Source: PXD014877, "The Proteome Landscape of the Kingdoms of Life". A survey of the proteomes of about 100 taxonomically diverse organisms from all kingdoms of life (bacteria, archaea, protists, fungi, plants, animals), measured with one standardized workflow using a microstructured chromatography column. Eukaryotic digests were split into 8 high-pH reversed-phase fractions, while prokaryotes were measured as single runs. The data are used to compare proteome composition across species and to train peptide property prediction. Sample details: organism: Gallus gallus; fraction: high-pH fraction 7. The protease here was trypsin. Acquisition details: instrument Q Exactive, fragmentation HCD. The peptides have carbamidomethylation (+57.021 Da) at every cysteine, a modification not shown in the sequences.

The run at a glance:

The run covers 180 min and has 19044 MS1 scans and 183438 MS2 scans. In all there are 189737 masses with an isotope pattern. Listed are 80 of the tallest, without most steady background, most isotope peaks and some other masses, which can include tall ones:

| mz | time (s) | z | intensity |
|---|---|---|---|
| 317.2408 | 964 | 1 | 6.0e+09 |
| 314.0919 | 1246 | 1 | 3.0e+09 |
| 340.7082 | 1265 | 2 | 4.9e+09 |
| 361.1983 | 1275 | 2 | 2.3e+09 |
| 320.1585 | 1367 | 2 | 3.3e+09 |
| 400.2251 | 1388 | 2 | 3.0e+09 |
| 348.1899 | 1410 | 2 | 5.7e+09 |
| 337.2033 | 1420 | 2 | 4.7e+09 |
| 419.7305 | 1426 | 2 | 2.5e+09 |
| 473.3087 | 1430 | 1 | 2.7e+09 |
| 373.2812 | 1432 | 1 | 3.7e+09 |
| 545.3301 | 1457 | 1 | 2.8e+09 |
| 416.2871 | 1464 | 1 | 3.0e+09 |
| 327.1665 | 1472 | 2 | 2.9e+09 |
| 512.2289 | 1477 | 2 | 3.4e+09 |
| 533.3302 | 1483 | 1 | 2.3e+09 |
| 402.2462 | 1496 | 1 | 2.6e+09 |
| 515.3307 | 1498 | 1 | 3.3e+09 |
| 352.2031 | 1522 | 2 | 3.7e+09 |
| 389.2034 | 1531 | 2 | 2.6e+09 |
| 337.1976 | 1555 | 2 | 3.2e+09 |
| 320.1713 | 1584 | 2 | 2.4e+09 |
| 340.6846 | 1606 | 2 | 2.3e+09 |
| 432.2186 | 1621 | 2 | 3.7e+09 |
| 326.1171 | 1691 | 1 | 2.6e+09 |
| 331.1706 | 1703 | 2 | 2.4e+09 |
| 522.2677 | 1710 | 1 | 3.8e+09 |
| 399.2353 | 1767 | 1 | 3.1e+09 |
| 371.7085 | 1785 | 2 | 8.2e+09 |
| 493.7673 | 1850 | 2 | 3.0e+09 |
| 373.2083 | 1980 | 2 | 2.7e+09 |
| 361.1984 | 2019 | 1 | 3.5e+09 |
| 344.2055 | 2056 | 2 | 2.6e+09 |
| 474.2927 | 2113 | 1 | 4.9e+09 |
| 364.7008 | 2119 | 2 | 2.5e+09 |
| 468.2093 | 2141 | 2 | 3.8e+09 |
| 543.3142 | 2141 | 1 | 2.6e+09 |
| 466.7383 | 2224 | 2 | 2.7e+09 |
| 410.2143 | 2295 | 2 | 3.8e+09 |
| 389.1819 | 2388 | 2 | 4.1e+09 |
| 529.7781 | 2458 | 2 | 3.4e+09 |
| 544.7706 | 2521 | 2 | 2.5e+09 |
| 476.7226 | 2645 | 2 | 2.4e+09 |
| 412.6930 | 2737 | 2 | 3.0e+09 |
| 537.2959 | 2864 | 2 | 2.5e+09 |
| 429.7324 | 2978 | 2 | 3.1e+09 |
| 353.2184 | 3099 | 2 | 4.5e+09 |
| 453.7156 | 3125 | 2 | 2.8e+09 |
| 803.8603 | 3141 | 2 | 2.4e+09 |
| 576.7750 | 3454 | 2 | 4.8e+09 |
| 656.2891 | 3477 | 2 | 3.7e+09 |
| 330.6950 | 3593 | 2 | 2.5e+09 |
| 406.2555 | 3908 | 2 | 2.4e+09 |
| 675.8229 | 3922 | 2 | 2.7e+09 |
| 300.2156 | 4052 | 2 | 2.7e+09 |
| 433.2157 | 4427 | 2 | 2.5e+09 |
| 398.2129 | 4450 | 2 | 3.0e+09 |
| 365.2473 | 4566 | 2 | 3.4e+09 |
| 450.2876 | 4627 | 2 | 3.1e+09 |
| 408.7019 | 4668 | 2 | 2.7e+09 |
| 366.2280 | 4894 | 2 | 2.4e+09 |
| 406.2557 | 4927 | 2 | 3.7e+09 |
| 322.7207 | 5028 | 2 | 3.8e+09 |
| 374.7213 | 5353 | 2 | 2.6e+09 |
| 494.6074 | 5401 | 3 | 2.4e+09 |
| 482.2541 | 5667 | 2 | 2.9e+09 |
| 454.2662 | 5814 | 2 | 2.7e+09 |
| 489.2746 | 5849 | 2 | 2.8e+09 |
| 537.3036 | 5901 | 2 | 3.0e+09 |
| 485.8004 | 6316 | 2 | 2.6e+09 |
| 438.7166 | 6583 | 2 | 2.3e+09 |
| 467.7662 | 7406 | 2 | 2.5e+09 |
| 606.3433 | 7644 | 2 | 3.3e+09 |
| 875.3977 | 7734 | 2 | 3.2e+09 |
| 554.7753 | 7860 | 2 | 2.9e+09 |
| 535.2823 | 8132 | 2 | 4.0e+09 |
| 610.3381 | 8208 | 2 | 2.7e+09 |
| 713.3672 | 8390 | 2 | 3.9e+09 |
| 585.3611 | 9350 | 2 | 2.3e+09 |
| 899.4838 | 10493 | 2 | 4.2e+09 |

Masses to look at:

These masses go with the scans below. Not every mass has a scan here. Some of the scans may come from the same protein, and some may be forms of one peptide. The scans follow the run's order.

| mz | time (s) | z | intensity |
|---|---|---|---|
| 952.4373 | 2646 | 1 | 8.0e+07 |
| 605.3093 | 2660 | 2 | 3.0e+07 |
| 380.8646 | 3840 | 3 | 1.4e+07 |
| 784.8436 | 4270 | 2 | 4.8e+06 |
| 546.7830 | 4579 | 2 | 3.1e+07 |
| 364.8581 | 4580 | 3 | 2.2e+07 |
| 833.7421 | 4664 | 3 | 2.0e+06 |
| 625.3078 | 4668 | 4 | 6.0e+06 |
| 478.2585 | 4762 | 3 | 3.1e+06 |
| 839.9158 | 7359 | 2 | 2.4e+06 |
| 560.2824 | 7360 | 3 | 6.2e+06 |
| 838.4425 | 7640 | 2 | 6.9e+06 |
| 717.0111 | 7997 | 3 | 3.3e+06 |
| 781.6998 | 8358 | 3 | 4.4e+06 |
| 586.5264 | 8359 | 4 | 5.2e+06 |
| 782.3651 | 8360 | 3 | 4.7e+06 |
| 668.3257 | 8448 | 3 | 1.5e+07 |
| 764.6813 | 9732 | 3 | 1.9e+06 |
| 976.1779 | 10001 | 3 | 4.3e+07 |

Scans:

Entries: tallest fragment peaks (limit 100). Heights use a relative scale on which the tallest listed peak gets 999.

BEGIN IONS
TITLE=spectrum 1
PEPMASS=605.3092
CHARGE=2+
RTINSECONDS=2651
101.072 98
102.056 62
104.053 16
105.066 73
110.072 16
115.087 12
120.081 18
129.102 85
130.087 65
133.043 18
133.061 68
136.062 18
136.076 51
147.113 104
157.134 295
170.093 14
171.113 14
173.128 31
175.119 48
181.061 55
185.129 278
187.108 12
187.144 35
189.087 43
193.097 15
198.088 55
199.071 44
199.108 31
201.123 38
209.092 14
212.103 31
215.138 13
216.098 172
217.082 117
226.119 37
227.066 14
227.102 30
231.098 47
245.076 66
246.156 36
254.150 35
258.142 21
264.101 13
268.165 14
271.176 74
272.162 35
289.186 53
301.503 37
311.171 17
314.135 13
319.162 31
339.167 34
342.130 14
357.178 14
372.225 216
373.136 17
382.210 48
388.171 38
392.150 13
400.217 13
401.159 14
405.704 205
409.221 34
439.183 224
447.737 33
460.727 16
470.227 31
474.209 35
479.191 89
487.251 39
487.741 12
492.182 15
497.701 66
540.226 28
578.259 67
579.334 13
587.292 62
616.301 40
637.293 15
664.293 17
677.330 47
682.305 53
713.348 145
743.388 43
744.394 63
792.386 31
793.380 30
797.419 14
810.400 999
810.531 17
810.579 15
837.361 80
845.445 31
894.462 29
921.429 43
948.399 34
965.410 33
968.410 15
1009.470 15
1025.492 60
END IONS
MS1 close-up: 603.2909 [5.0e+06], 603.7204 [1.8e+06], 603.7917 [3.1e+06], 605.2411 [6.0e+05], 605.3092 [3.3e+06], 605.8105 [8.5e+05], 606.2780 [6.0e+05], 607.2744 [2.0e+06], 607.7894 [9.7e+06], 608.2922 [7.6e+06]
Peptide call: ALSQPPEDPQK
ID confidence: 0.99
Alternative assignments: -
Peaks accounted for: 810.40 (y7), 157.13 (a2), 185.13 (b2), 439.18 (internal-PPED), 372.23 (y3), 405.70 (y7^2), 216.10 (internal-SQ), 713.35 (y6), 217.08 (internal-ED-CO), 147.11 (y1), 101.07 (immonium Q), 129.10 (y1-H2O), 245.08 (internal-ED), 130.09 (y1-NH3), 102.06 (immonium E), 1025.49 (y9), 198.09 (internal-SQ-H2O), 382.21 (b4-H2O), 921.43 (y8-NH3), 616.30 (y5), 487.25 (y4), 201.12 (internal-LS), 226.12 (internal-QP), 254.15 (b3-H2O), 272.16 (b3), 173.13 (internal-LS-CO), 792.39 (y7-H2O), 470.23 (y4-NH3), 199.11 (internal-PE-CO), 227.10 (internal-PE), 793.38 (y7-NH3), 258.14 (y2-NH3), 664.29 (internal-PPEDPQ), 460.73 (y8-H2O^2), 342.13 (internal-PED), 357.18 (y6^2), 209.09 (internal-PE-H2O), 227.07 (internal-ED-H2O), 400.22 (b4)

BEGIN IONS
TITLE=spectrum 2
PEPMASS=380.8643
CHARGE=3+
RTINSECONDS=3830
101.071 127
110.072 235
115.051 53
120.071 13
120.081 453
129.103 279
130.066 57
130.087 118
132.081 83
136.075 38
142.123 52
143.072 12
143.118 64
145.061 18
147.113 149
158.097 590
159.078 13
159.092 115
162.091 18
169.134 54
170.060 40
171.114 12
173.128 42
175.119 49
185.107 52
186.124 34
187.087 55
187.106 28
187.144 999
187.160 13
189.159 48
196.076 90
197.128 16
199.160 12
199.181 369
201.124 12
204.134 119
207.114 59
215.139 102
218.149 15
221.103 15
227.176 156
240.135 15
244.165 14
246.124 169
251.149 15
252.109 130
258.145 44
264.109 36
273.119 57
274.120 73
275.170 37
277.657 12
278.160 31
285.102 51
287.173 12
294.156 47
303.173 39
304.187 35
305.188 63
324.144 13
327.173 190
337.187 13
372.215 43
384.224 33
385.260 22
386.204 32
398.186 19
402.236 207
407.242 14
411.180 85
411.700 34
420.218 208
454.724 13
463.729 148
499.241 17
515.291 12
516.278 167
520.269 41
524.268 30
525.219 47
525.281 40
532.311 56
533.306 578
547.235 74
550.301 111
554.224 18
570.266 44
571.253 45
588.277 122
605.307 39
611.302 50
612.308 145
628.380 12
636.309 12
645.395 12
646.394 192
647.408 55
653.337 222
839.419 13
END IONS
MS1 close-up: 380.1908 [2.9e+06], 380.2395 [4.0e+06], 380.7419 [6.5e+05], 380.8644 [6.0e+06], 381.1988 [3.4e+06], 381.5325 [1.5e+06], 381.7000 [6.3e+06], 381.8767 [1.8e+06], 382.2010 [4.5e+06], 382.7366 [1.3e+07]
Peptide call: TLSWHNPTGK
ID confidence: 0.99
Alternative assignments: -
Peaks accounted for: 187.14 (a2), 129.10 (y1-H2O), 110.07 (immonium H), 653.34 (y6), 402.24 (y4), 327.17 (y6^2), 516.28 (y5), 147.11 (y1), 463.73 (y8^2), 204.13 (y2), 130.09 (y1-NH3), 159.09 (immonium W), 215.14 (b2), 411.18 (internal-SWH), 525.22 (internal-SWHN), 520.27 (y9^2), 186.12 (y2-H2O), 411.70 (y7-NH3^2), 384.22 (y4-H2O), 187.11 (y2-NH3), 197.13 (b2-H2O), 839.42 (y7), 454.72 (y8-H2O^2), 636.31 (y6-NH3), 287.17 (y3-H2O)

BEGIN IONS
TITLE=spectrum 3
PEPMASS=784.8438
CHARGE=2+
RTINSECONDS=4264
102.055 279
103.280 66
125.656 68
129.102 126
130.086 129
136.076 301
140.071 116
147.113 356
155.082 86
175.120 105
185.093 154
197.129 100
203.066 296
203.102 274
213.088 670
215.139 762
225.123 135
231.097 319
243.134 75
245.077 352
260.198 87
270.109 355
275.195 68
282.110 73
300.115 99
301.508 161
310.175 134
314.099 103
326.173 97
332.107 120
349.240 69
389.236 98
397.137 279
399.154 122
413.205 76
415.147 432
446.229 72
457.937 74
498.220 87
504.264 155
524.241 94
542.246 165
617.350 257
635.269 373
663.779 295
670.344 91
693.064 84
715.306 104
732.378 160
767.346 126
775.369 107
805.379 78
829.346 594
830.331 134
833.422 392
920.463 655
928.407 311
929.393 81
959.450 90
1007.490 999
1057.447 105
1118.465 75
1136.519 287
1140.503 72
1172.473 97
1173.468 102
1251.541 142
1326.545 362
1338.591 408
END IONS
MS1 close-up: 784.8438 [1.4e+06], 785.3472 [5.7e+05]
Peptide call: ETSDESSTDLDELK
ID confidence: 0.99
Alternative assignments: -
Peaks accounted for: 1007.49 (y9), 215.14 (internal-EL-CO), 213.09 (b2-H2O), 920.46 (y8), 415.15 (b4-H2O), 1338.59 (y12), 833.42 (y7), 147.11 (y1), 245.08 (internal-DE), 231.10 (b2), 203.07 (internal-SD), 1136.52 (y10), 102.06 (a1), 203.10 (a2), 617.35 (y5), 732.38 (y6), 504.26 (y4), 1251.54 (y11), 225.12 (internal-EL-H2O), 130.09 (y1-NH3), 129.10 (y1-H2O), 332.11 (internal-SDE), 314.10 (internal-SDE-H2O), 300.12 (b3-H2O), 389.24 (y3), 260.20 (y2), 243.13 (internal-EL)

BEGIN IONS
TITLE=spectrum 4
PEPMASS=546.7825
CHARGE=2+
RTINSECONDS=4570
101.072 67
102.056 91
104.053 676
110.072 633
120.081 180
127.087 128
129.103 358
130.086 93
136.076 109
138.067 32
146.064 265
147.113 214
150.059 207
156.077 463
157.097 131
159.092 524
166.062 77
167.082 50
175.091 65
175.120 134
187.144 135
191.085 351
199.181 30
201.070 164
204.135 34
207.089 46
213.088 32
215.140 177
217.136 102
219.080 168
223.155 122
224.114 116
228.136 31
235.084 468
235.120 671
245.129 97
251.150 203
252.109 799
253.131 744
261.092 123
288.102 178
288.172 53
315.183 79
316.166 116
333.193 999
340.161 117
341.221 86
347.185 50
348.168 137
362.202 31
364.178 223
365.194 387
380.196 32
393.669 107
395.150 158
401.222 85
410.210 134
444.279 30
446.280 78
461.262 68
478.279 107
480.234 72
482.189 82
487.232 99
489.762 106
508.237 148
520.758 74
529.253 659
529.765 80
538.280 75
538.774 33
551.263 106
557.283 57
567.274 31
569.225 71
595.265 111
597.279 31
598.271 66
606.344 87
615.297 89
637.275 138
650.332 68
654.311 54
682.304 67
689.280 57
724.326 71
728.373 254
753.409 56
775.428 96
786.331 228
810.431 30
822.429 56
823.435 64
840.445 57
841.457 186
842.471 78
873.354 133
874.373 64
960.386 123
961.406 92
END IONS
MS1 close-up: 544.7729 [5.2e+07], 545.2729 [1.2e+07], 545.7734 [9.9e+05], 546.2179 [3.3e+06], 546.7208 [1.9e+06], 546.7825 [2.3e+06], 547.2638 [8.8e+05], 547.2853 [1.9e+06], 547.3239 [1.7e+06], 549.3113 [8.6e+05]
Peptide call: NHLIQFSPH
ID confidence: 0.99
Alternative assignments: -
Peaks accounted for: 252.11 (b2), 253.13 (y2), 235.12 (y2-H2O), 110.07 (immonium H), 235.08 (b2-NH3), 156.08 (y1), 365.19 (b3), 728.37 (y6), 841.46 (y7), 120.08 (immonium F), 348.17 (b3-NH3), 340.16 (y3), 224.11 (a2), 478.28 (b4), 489.76 (y8^2), 487.23 (y4), 615.30 (y5), 606.34 (b5), 538.28 (parent-NH3^2), 101.07 (immonium Q), 598.27 (y5-NH3), 823.44 (y7-H2O), 840.45 (b7), 753.41 (b6), 822.43 (b7-H2O), 347.19 (b3-H2O), 138.07 (y1-H2O), 597.28 (y5-H2O)

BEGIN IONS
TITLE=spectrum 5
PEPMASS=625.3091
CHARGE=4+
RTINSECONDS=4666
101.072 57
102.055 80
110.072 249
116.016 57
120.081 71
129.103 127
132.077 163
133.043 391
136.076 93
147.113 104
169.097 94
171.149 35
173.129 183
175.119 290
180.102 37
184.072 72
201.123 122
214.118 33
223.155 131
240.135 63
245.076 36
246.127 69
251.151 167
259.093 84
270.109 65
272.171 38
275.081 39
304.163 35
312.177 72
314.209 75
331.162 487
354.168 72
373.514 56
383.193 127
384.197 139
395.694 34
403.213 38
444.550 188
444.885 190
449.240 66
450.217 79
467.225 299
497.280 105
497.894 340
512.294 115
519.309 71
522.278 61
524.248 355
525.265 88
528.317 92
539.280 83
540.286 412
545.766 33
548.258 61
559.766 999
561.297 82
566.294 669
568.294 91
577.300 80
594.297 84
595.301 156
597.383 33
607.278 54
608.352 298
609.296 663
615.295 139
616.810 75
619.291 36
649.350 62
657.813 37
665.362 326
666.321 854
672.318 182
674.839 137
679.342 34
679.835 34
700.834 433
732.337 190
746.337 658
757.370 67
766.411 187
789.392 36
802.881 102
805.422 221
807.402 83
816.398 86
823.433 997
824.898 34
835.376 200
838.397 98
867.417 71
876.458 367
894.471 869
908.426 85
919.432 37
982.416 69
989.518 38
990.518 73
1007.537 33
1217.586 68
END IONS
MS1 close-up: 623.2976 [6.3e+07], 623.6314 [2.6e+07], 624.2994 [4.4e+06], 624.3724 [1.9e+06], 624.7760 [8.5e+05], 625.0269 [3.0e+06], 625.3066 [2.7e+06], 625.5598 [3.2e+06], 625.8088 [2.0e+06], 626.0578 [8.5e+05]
Peptide call: HIHHHQEQAVNCLAGTVVYER
ID confidence: 0.99
Alternative assignments: -
Peaks accounted for: 559.77 (b9^2), 823.43 (y7), 894.47 (y8), 666.32 (b11^2), 566.29 (y4), 609.30 (b10^2), 746.34 (b12^2), 133.04 (immonium C(cam)), 876.46 (y8-H2O), 524.25 (b8^2), 497.89 (b12^3), 665.36 (y5), 467.23 (y3), 175.12 (y1), 110.07 (immonium H), 805.42 (y7-H2O), 444.89 (b11^3 M+1), 444.55 (b11^3), 766.41 (y6), 173.13 (internal-TV-CO), 251.15 (b2), 223.16 (a2), 201.12 (internal-TV), 802.88 (b13^2), 838.40 (b14^2), 136.08 (immonium Y), 525.27 (b4), 908.43 (b16-H2O^2), 102.06 (immonium E), 990.52 (y9-NH3), 1217.59 (b10), 101.07 (immonium Q), 373.51 (b9^3), 275.08 (internal-NC), 403.21 (y7-H2O^2), 919.43 (b7), 657.81 (b11-NH3^2), 304.16 (y2), 395.69 (b6^2), 214.12 (internal-VN)
Looks chimeric with: GVLM[Oxidation]YGPPGCGK (2+), giving 147.11 (y1), 615.30 (y6), 672.32 (y7), 835.38 (y8), 982.42 (y9)

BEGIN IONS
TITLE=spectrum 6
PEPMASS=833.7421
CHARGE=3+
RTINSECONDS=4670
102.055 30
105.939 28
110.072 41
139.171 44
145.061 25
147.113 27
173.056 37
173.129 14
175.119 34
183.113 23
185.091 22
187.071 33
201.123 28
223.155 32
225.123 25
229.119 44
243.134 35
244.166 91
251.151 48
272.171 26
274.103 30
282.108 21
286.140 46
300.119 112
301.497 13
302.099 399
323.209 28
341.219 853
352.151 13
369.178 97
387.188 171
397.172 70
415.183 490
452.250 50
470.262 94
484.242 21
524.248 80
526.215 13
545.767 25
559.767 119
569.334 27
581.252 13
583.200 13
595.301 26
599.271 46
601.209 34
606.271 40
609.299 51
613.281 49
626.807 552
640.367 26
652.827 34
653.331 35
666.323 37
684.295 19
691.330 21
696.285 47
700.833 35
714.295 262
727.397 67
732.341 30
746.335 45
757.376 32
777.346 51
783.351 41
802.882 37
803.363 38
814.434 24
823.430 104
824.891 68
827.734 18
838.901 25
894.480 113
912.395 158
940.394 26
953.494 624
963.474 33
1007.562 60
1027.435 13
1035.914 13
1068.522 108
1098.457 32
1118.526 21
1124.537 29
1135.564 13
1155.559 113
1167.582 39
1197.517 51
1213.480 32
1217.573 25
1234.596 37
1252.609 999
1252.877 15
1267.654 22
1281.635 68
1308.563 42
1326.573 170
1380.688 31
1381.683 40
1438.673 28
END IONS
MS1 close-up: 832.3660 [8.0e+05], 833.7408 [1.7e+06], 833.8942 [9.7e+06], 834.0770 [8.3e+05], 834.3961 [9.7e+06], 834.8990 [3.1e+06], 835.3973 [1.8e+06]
Peptide call: HIHHHQEQAVNCLAGTVVYER at M+1
ID confidence: 0.90
Alternative assignments: -
Peaks accounted for: 387.19 (b6-NH3^2), 559.77 (b9^2), 894.48 (y8), 823.43 (y7), 524.25 (b8^2), 1281.64 (y11), 1007.56 (y9), 609.30 (b10^2), 251.15 (b2), 746.34 (b12^2), 110.07 (immonium H), 1381.68 (y12 M+1), 1167.58 (y10), 666.32 (b11^2), 802.88 (b13^2), 175.12 (y1), 223.16 (a2), 1380.69 (y12), 102.06 (immonium E), 1124.54 (y19^2), 1217.57 (b10), 1118.53 (b9), 827.73 (parent-NH3^3)

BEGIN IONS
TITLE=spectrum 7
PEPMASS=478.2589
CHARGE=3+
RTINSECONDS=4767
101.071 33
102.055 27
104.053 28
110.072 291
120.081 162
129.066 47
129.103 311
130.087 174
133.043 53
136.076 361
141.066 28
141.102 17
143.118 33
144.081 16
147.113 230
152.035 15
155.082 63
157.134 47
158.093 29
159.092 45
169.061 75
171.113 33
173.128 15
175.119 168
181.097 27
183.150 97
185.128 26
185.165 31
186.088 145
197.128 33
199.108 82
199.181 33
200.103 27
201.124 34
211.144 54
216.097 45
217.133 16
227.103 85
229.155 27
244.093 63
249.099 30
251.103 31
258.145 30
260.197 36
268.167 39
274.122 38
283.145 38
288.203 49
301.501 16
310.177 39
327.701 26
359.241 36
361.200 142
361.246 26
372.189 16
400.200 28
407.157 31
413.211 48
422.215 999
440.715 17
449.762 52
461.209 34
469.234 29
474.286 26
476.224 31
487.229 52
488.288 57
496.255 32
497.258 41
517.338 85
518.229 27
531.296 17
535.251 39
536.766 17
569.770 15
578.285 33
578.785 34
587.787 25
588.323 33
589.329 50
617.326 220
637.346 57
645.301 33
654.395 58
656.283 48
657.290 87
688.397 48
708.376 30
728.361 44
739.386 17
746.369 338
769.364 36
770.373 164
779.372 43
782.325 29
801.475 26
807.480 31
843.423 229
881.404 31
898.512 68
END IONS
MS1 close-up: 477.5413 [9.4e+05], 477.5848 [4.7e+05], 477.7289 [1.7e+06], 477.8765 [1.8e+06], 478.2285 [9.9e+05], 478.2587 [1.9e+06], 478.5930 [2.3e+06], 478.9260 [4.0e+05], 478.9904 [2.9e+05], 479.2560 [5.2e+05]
Peptide call: KNEYPFHGVTIK
ID confidence: 0.98
Alternative assignments: -
Peaks accounted for: 136.08 (immonium Y), 129.10 (y1-H2O), 110.07 (immonium H), 147.11 (y1), 130.09 (y1-NH3), 120.08 (immonium F), 517.34 (y5), 898.51 (y8), 654.40 (y6), 449.76 (y8^2), 487.23 (b8^2), 779.37 (b6), 535.25 (b4), 260.20 (y2), 578.79 (b10-H2O^2 M+1), 578.29 (b10-H2O^2), 407.16 (internal-NEY), 258.15 (internal-GVT), 518.23 (b4-NH3), 102.06 (immonium E), 361.25 (y3), 327.70 (y6^2), 536.77 (b9^2), 531.30 (y9^2), 372.19 (b3)

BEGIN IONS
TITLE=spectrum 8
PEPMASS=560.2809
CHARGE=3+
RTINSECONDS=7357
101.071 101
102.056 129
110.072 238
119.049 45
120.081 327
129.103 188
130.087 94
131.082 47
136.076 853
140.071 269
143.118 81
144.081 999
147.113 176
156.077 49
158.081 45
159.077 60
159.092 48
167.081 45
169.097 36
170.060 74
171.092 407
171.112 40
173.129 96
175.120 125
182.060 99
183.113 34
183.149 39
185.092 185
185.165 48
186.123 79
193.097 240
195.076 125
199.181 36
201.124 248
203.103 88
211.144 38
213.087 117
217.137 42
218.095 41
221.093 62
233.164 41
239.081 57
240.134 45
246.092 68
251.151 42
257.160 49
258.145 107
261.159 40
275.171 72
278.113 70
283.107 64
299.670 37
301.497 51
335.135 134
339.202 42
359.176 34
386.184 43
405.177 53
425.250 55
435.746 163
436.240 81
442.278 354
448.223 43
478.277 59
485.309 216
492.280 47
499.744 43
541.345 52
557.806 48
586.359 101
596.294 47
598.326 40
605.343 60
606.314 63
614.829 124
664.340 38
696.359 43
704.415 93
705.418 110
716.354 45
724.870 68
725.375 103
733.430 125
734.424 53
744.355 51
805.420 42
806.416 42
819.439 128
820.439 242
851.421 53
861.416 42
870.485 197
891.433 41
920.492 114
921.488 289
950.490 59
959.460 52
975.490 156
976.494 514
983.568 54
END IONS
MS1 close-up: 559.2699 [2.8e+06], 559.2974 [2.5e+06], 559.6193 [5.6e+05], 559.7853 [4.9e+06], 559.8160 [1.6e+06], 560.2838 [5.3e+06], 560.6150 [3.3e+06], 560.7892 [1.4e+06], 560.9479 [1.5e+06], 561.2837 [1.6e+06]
Peptide call: ETGYNMIHFTPLQK
ID confidence: 0.99
Alternative assignments: -
Peaks accounted for: 136.08 (immonium Y), 120.08 (immonium F), 110.07 (immonium H), 485.31 (y4), 870.49 (y7), 129.10 (y1-H2O), 147.11 (y1), 435.75 (y7^2), 335.14 (internal-GYN), 102.06 (a1), 733.43 (y6), 614.83 (y10^2), 213.09 (b2-H2O), 258.15 (y2-NH3), 725.38 (y12^2 M+1), 101.07 (immonium Q), 586.36 (y5), 130.09 (y1-NH3), 203.10 (a2), 275.17 (y2), 724.87 (y12^2), 606.31 (y10-NH3^2), 983.57 (y8), 257.16 (y2-H2O), 557.81 (y9^2), 716.35 (y12-NH3^2), 696.36 (y11^2), 386.18 (internal-HFT), 339.20 (internal-PLQ), 359.18 (internal-NMI)

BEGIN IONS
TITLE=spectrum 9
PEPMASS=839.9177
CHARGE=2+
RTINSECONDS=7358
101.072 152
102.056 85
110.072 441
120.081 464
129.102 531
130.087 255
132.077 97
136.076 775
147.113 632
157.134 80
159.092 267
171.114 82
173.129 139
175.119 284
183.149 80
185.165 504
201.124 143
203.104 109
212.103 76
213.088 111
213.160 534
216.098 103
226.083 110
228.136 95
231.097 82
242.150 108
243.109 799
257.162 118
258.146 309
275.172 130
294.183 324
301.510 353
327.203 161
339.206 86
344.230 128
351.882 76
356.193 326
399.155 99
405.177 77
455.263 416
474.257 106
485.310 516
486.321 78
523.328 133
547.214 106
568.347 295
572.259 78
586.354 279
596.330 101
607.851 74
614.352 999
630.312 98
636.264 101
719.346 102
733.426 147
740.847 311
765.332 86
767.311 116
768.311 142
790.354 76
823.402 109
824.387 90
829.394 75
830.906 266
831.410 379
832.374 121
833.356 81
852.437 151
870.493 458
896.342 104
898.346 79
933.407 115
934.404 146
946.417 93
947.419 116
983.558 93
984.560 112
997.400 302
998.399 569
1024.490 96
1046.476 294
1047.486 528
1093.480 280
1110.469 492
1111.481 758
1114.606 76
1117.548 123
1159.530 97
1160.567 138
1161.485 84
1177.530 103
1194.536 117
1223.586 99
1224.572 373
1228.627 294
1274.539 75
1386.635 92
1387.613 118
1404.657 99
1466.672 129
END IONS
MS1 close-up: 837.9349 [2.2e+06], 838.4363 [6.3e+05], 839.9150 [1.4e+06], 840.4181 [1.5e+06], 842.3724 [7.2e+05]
Same neutral mass as scan 8, in a different charge state and at about the same time. The peaks in common include scan 8's y1, y2, y4, y5, y6, y7 and y8.
Peptide call: ETGYNMIHFTPLQK
ID confidence: 0.99
Alternative assignments: -
Peaks accounted for: 136.08 (immonium Y), 147.11 (y1), 129.10 (y1-H2O), 485.31 (y4), 120.08 (immonium F), 870.49 (y7), 110.07 (immonium H), 831.41 (parent-NH3^2), 258.15 (y2-NH3), 568.35 (y5-H2O), 1228.63 (y10), 1093.48 (b9), 586.35 (y5), 830.91 (parent-H2O^2), 130.09 (y1-NH3), 101.07 (immonium Q), 733.43 (y6), 275.17 (y2), 1387.61 (b12-NH3), 257.16 (y2-H2O), 1194.54 (b10), 984.56 (y8 M+1), 213.09 (b2-H2O), 203.10 (a2), 547.21 (b5-H2O), 1404.66 (b12), 946.42 (b8), 983.56 (y8), 1386.64 (b12-H2O), 339.21 (internal-PLQ), 102.06 (a1), 231.10 (b2), 1114.61 (y9), 1274.54 (b11-NH3)

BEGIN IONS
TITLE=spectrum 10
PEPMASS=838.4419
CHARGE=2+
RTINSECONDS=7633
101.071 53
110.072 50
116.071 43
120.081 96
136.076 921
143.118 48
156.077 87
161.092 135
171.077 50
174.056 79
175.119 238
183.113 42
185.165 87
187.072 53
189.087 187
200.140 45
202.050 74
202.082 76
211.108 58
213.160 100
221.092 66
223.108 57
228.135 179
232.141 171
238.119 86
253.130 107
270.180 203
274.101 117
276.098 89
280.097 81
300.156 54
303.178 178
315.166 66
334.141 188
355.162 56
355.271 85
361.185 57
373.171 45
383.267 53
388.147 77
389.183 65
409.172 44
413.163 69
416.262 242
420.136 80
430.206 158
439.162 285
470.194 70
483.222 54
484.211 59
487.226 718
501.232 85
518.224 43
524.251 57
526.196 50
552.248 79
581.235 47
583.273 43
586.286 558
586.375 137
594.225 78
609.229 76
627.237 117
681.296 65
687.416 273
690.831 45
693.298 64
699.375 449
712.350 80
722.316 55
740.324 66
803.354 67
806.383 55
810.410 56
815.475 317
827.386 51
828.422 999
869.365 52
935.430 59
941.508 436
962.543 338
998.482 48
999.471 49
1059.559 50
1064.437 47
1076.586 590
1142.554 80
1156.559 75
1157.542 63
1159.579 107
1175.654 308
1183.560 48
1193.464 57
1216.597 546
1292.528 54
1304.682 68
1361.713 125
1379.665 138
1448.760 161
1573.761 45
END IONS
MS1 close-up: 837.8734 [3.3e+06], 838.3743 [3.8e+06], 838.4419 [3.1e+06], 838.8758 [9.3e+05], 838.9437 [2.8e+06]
Peptide call: LNSGEVNFQTGILAGR
ID confidence: 0.99
Alternative assignments: -
Peaks accounted for: 1076.59 (y10), 962.54 (y9), 815.48 (y8), 1175.65 (y11), 687.42 (y7), 416.26 (y4), 175.12 (y1), 228.14 (b2), 303.18 (y3), 232.14 (y2), 1448.76 (y14), 1361.71 (y13), 274.10 (internal-SGE), 120.08 (immonium F), 501.23 (b5), 388.15 (internal-NSGE), 315.17 (b3), 211.11 (b2-NH3), 361.19 (internal-VNF), 355.16 (b4-NH3), 483.22 (b5-H2O), 101.07 (immonium Q), 1059.56 (y10-NH3), 200.14 (a2), 373.17 (internal-SGEV), 583.27 (b6-NH3)

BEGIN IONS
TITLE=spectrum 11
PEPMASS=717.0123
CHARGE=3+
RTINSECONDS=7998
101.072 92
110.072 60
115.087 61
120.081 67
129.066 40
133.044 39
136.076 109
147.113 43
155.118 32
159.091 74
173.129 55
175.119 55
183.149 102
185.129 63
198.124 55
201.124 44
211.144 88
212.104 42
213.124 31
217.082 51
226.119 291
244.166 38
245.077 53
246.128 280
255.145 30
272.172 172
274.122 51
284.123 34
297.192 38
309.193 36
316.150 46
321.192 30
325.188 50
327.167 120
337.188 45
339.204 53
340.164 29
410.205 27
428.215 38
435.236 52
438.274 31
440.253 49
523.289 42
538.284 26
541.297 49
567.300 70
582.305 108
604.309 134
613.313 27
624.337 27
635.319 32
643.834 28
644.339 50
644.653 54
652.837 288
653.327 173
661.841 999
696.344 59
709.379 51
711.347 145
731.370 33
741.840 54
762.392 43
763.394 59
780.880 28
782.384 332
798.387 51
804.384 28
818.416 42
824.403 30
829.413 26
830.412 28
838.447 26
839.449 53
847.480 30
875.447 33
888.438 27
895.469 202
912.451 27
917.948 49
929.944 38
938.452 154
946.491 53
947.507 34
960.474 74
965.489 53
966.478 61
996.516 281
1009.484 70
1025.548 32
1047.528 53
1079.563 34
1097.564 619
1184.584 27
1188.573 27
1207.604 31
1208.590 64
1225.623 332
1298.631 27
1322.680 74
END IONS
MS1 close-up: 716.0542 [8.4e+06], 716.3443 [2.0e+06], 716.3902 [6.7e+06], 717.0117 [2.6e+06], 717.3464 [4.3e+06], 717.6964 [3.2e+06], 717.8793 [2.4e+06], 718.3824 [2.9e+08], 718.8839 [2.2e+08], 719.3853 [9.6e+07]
Peptide call: CITDVVYNHTAANSEWLR
ID confidence: 0.85
Alternative assignments: -
Peaks accounted for: 246.13 (a2), 938.45 (y16^2), 711.35 (parent-NH3^3), 136.08 (immonium Y), 159.09 (immonium W), 110.07 (immonium H), 175.12 (y1), 1047.53 (y9), 946.49 (y8), 274.12 (b2), 133.04 (a1), 929.94 (y16-NH3^2), 875.45 (y7), 780.88 (y13^2), 830.41 (y14^2), 804.38 (y6), 1298.63 (y11), 1184.58 (y10)

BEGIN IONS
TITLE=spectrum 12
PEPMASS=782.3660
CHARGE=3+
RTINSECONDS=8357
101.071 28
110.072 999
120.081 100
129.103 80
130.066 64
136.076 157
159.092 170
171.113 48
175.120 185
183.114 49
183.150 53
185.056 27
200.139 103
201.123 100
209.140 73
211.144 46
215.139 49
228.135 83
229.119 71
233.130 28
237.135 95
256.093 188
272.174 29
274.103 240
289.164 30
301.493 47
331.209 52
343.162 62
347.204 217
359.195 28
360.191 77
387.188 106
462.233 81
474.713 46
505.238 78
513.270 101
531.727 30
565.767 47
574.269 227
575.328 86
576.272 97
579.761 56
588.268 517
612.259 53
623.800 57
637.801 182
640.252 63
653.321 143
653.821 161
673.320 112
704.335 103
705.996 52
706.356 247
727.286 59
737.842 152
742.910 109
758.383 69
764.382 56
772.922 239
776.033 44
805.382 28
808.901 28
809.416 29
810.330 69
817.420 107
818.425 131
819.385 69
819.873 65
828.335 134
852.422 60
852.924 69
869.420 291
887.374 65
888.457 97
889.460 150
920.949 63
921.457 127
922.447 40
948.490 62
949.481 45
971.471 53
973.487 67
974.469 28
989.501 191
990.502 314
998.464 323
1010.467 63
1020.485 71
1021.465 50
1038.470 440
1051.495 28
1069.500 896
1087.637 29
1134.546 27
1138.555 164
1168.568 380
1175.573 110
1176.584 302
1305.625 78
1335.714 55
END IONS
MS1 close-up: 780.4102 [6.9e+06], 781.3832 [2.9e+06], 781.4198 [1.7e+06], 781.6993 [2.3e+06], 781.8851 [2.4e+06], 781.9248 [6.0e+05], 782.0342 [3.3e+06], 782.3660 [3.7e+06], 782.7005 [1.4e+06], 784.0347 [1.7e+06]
Peptide call: LDNCHSTPIHVAEYMLDTAR at M+2
ID confidence: 0.99
Alternative assignments: -
Peaks accounted for: 110.07 (immonium H), 1069.50 (y9), 588.27 (b10^2), 1038.47 (b9), 1168.57 (y10), 998.46 (y8), 869.42 (y7), 706.36 (y6), 347.20 (y3), 175.12 (y1), 637.80 (b11^2), 653.82 (y11^2 M+1), 136.08 (immonium Y), 737.84 (b13^2), 653.32 (y11^2), 828.34 (b7), 921.46 (y16^2 M+1), 673.32 (b12^2), 201.12 (a2), 576.27 (y10-NH3^2), 237.14 (internal-HV), 462.23 (y4), 1305.63 (y11), 209.14 (internal-HV-CO), 229.12 (b2), 758.38 (y13^2), 852.92 (y15^2 M+1), 810.33 (b7-H2O), 920.95 (y16^2), 640.25 (b5), 343.16 (b3), 852.42 (y15^2), 727.29 (b6), 579.76 (b10-NH3^2), 183.15 (internal-PI-CO), 612.26 (a5), 171.11 (internal-VA), 211.14 (internal-PI), 776.03 (parent-NH3^3), 1051.50 (y9-H2O)

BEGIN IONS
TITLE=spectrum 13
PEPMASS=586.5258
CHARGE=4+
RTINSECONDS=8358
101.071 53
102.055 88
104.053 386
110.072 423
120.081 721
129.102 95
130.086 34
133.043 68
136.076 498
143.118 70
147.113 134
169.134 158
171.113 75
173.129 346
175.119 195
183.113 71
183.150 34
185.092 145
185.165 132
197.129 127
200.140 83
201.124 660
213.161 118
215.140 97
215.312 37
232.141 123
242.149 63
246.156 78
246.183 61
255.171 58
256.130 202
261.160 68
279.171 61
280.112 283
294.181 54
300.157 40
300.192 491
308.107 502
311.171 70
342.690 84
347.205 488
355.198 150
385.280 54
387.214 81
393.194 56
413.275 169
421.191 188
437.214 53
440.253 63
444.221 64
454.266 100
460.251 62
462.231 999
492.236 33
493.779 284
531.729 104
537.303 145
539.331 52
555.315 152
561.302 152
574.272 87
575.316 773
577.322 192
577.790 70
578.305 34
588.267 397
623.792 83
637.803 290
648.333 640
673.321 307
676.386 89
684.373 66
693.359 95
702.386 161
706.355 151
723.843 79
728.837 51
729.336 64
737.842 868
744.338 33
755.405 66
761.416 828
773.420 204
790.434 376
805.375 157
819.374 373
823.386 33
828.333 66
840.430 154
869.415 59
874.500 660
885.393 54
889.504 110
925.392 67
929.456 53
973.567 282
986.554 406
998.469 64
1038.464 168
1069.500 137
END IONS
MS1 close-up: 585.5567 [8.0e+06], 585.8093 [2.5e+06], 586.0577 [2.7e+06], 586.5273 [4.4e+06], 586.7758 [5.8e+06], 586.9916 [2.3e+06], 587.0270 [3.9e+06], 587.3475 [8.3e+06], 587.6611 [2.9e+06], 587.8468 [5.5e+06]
Peptide call: LDNCHSTPIHVAEYMLDTAR
ID confidence: 0.99
Alternative assignments: -
Peaks accounted for: 462.23 (y4), 737.84 (b13^2), 575.32 (y5), 201.12 (a2), 136.08 (immonium Y), 347.21 (y3), 110.07 (immonium H), 588.27 (b10^2), 104.05 (immonium M), 819.37 (b14^2), 673.32 (b12^2), 637.80 (b11^2), 175.12 (y1), 1038.46 (b9), 706.36 (y6), 1069.50 (y9), 102.06 (immonium E), 246.16 (y2), 133.04 (immonium C(cam)), 925.39 (b8), 828.33 (b7), 444.22 (y4-H2O), 729.34 (b13-NH3^2), 998.47 (y8), 869.42 (y7), 437.21 (internal-HVAE), 728.84 (b13-H2O^2), 300.16 (internal-VAE), 492.24 (b13^3)

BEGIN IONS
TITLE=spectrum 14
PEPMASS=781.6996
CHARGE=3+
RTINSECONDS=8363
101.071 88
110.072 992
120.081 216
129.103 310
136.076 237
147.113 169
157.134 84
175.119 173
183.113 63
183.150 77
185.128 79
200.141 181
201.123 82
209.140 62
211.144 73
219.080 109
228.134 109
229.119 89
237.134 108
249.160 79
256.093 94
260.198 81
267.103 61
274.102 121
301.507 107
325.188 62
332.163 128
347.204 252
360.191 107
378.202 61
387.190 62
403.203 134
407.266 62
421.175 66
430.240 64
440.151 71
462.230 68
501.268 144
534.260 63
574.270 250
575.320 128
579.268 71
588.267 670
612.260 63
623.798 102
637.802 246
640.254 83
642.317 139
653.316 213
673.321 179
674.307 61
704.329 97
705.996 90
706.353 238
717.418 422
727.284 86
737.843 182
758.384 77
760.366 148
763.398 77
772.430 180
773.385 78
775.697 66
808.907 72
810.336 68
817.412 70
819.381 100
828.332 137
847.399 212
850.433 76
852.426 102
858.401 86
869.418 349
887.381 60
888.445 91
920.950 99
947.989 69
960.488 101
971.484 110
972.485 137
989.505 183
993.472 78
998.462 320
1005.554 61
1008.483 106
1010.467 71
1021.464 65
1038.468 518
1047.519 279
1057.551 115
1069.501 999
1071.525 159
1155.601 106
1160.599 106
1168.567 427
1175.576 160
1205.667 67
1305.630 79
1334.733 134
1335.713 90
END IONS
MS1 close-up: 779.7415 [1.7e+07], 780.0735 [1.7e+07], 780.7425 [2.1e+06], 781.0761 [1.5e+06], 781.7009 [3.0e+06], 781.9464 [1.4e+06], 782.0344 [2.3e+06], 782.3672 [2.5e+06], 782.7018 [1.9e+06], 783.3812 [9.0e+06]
The same neutral mass as scan 13, at another charge and at about the same time. The peaks in common include that scan's y1, y3, y4, y5, y6, y7, y8 and y9.
Peptide call: LDNCHSTPIHVAEYMLDTAR
ID confidence: 0.99
Alternative assignments: -
Peaks accounted for: 1069.50 (y9), 110.07 (immonium H), 588.27 (b10^2), 1038.47 (b9), 1168.57 (y10), 869.42 (y7), 998.46 (y8), 347.20 (y3), 637.80 (b11^2), 706.35 (y6), 136.08 (immonium Y), 653.32 (y11^2), 737.84 (b13^2), 673.32 (b12^2), 175.12 (y1), 828.33 (b7), 575.32 (y5), 237.13 (internal-HV), 852.43 (y15^2), 819.38 (b14^2), 920.95 (y16^2), 229.12 (b2), 727.28 (b6), 640.25 (b5), 201.12 (a2), 1305.63 (y11), 183.15 (internal-PI-CO), 758.38 (y13^2), 211.14 (internal-PI), 808.91 (y14^2), 1010.47 (a9), 579.27 (b10-H2O^2), 462.23 (y4), 775.70 (parent-H2O^3), 612.26 (a5), 209.14 (internal-HV-CO)
Looks chimeric with: DSALWTALQASENR (2+), giving 274.10 (b3), 387.19 (b4), 704.33 (y6), 817.41 (y7), 989.51 (y9), 1175.58 (y10)

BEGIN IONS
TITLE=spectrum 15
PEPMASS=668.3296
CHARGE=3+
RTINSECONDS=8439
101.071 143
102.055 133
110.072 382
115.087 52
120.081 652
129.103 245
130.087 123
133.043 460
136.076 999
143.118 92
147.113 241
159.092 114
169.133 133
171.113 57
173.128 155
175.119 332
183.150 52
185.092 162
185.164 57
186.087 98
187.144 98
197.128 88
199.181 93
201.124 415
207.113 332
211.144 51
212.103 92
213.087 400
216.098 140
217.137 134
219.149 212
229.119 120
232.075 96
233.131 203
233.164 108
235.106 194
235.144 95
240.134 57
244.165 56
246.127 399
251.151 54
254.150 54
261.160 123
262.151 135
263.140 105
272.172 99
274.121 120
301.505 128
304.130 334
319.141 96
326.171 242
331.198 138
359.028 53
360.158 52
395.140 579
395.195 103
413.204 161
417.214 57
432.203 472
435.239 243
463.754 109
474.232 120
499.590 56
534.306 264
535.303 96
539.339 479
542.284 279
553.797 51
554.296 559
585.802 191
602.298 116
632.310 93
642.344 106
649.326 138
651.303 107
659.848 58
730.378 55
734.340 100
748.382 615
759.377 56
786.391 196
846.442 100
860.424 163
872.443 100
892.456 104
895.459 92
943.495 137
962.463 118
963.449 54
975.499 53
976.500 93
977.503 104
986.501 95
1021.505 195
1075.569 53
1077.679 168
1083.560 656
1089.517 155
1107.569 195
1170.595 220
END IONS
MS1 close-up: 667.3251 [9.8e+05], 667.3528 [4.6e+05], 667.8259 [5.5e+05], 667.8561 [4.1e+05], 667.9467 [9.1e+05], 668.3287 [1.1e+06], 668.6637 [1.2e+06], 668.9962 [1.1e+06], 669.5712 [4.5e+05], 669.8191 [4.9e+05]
Peptide call: YACLPDLSPSLHDVPYR
ID confidence: 0.99
Alternative assignments: -
Peaks accounted for: 136.08 (immonium Y), 1083.56 (y9), 748.38 (y13^2), 395.14 (b3), 133.04 (immonium C(cam)), 110.07 (immonium H), 207.11 (a2), 175.12 (y1), 542.28 (y9^2), 534.31 (y4), 435.24 (y3), 326.17 (internal-LPD), 1170.60 (y10), 786.39 (y6), 235.11 (b2), 585.80 (y10^2), 413.20 (internal-PDLS), 649.33 (y5), 642.34 (y11^2), 986.50 (y8), 632.31 (y5-NH3)

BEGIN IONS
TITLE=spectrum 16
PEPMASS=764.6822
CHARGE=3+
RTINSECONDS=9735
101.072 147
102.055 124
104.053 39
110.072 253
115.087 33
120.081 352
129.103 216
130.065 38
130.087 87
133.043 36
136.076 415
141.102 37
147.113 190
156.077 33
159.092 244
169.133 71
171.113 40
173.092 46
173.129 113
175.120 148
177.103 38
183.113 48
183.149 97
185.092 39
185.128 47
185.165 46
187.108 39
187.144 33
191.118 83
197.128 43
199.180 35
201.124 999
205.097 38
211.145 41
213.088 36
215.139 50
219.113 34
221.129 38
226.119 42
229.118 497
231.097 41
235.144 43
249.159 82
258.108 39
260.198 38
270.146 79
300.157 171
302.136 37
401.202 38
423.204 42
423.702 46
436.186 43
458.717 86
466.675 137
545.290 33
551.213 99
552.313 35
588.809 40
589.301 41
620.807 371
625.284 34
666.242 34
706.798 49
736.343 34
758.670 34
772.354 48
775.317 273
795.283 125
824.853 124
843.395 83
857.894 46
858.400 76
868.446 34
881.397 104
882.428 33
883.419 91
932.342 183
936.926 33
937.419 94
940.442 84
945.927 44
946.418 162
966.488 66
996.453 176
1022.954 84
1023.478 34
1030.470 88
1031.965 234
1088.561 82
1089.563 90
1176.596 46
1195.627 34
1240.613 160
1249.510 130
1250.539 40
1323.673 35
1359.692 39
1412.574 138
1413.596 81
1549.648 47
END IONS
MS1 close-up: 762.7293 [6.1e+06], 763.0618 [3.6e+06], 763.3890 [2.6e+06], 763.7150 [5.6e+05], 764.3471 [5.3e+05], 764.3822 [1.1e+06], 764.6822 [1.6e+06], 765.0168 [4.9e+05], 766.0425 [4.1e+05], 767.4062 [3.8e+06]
Peptide call: DLATELVHYGFIHEDDCEK at M+1
ID confidence: 0.99
Alternative assignments: -
Peaks accounted for: 201.12 (a2), 229.12 (b2), 136.08 (immonium Y), 120.08 (immonium F), 775.32 (y12^2), 110.07 (immonium H), 1031.97 (y17^2), 129.10 (y1-H2O), 147.11 (y1), 932.34 (y7), 996.45 (y16^2), 300.16 (b3), 1412.57 (y11), 466.68 (y7^2), 1249.51 (y10), 795.28 (y6), 824.85 (y13^2), 102.06 (immonium E), 881.40 (y14^2), 551.21 (y4), 937.42 (y15-NH3^2), 130.09 (y1-NH3), 1022.95 (y17-H2O^2), 706.80 (y11^2), 185.13 (internal-LA), 1549.65 (y12), 173.09 (internal-AT), 945.93 (y15^2), 436.19 (y3), 231.10 (internal-TE), 1359.69 (b12), 177.10 (internal-GF-CO), 205.10 (internal-GF), 401.20 (b4), 302.14 (internal-ATE), 133.04 (immonium C(cam)), 213.09 (internal-TE-H2O), 758.67 (parent-NH3^3), 666.24 (y5), 936.93 (y15-H2O^2)

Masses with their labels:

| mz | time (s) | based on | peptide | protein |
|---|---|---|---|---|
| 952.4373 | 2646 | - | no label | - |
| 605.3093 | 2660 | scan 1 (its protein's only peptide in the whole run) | ALSQPPEDPQK | Nuclear receptor binding protein 2 (A0A8V0Y002) (rests on one peptide) |
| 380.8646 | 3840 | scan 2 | TLSWHNPTGK | AGL |
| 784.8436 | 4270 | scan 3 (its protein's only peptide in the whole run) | ETSDESSTDLDELK | SPIRE1 (rests on one peptide) |
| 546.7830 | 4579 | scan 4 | NHLIQFSPH | AGL |
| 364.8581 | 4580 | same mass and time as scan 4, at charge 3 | NHLIQFSPH | AGL |
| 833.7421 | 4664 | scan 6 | HIHHHQEQAVNCLAGTVVYER at M+1 | AGL |
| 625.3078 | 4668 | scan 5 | HIHHHQEQAVNCLAGTVVYER | AGL |
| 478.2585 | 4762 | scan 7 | KNEYPFHGVTIK | AGL |
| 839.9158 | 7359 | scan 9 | ETGYNMIHFTPLQK | AGL |
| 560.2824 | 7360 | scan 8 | ETGYNMIHFTPLQK | AGL |
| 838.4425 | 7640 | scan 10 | LNSGEVNFQTGILAGR | AGL |
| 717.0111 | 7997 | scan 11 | CITDVVYNHTAANSEWLR | AGL |
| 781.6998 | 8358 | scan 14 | LDNCHSTPIHVAEYMLDTAR | AGL |
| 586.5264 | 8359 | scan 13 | LDNCHSTPIHVAEYMLDTAR | AGL |
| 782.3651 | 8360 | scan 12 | LDNCHSTPIHVAEYMLDTAR at M+2 | AGL |
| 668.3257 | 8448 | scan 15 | YACLPDLSPSLHDVPYR | AGL |
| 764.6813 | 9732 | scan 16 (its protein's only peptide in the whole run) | DLATELVHYGFIHEDDCEK at M+1 | Nuclear receptor binding protein 2 (A0A8V0Y002) (rests on one peptide) |
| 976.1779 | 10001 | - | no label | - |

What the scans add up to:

- Scans 1 and 16: 2 peptides of Nuclear receptor binding protein 2 (A0A8V0Y002). These scans cover residues 153-163 and 223-241 of its 258 residues.
- Scans 2, 4, 5, 6, 7, 8, 9, 10, 11, 12, 13, 14 and 15: 9 peptides of Glycogen debranching enzyme (AGL, A0A8V0ZZ38). These scans cover residues 64-73, 152-165, 212-229, 387-407, 524-543, 685-700, 863-871, 1051-1067 and 1301-1312 of its 1530 residues.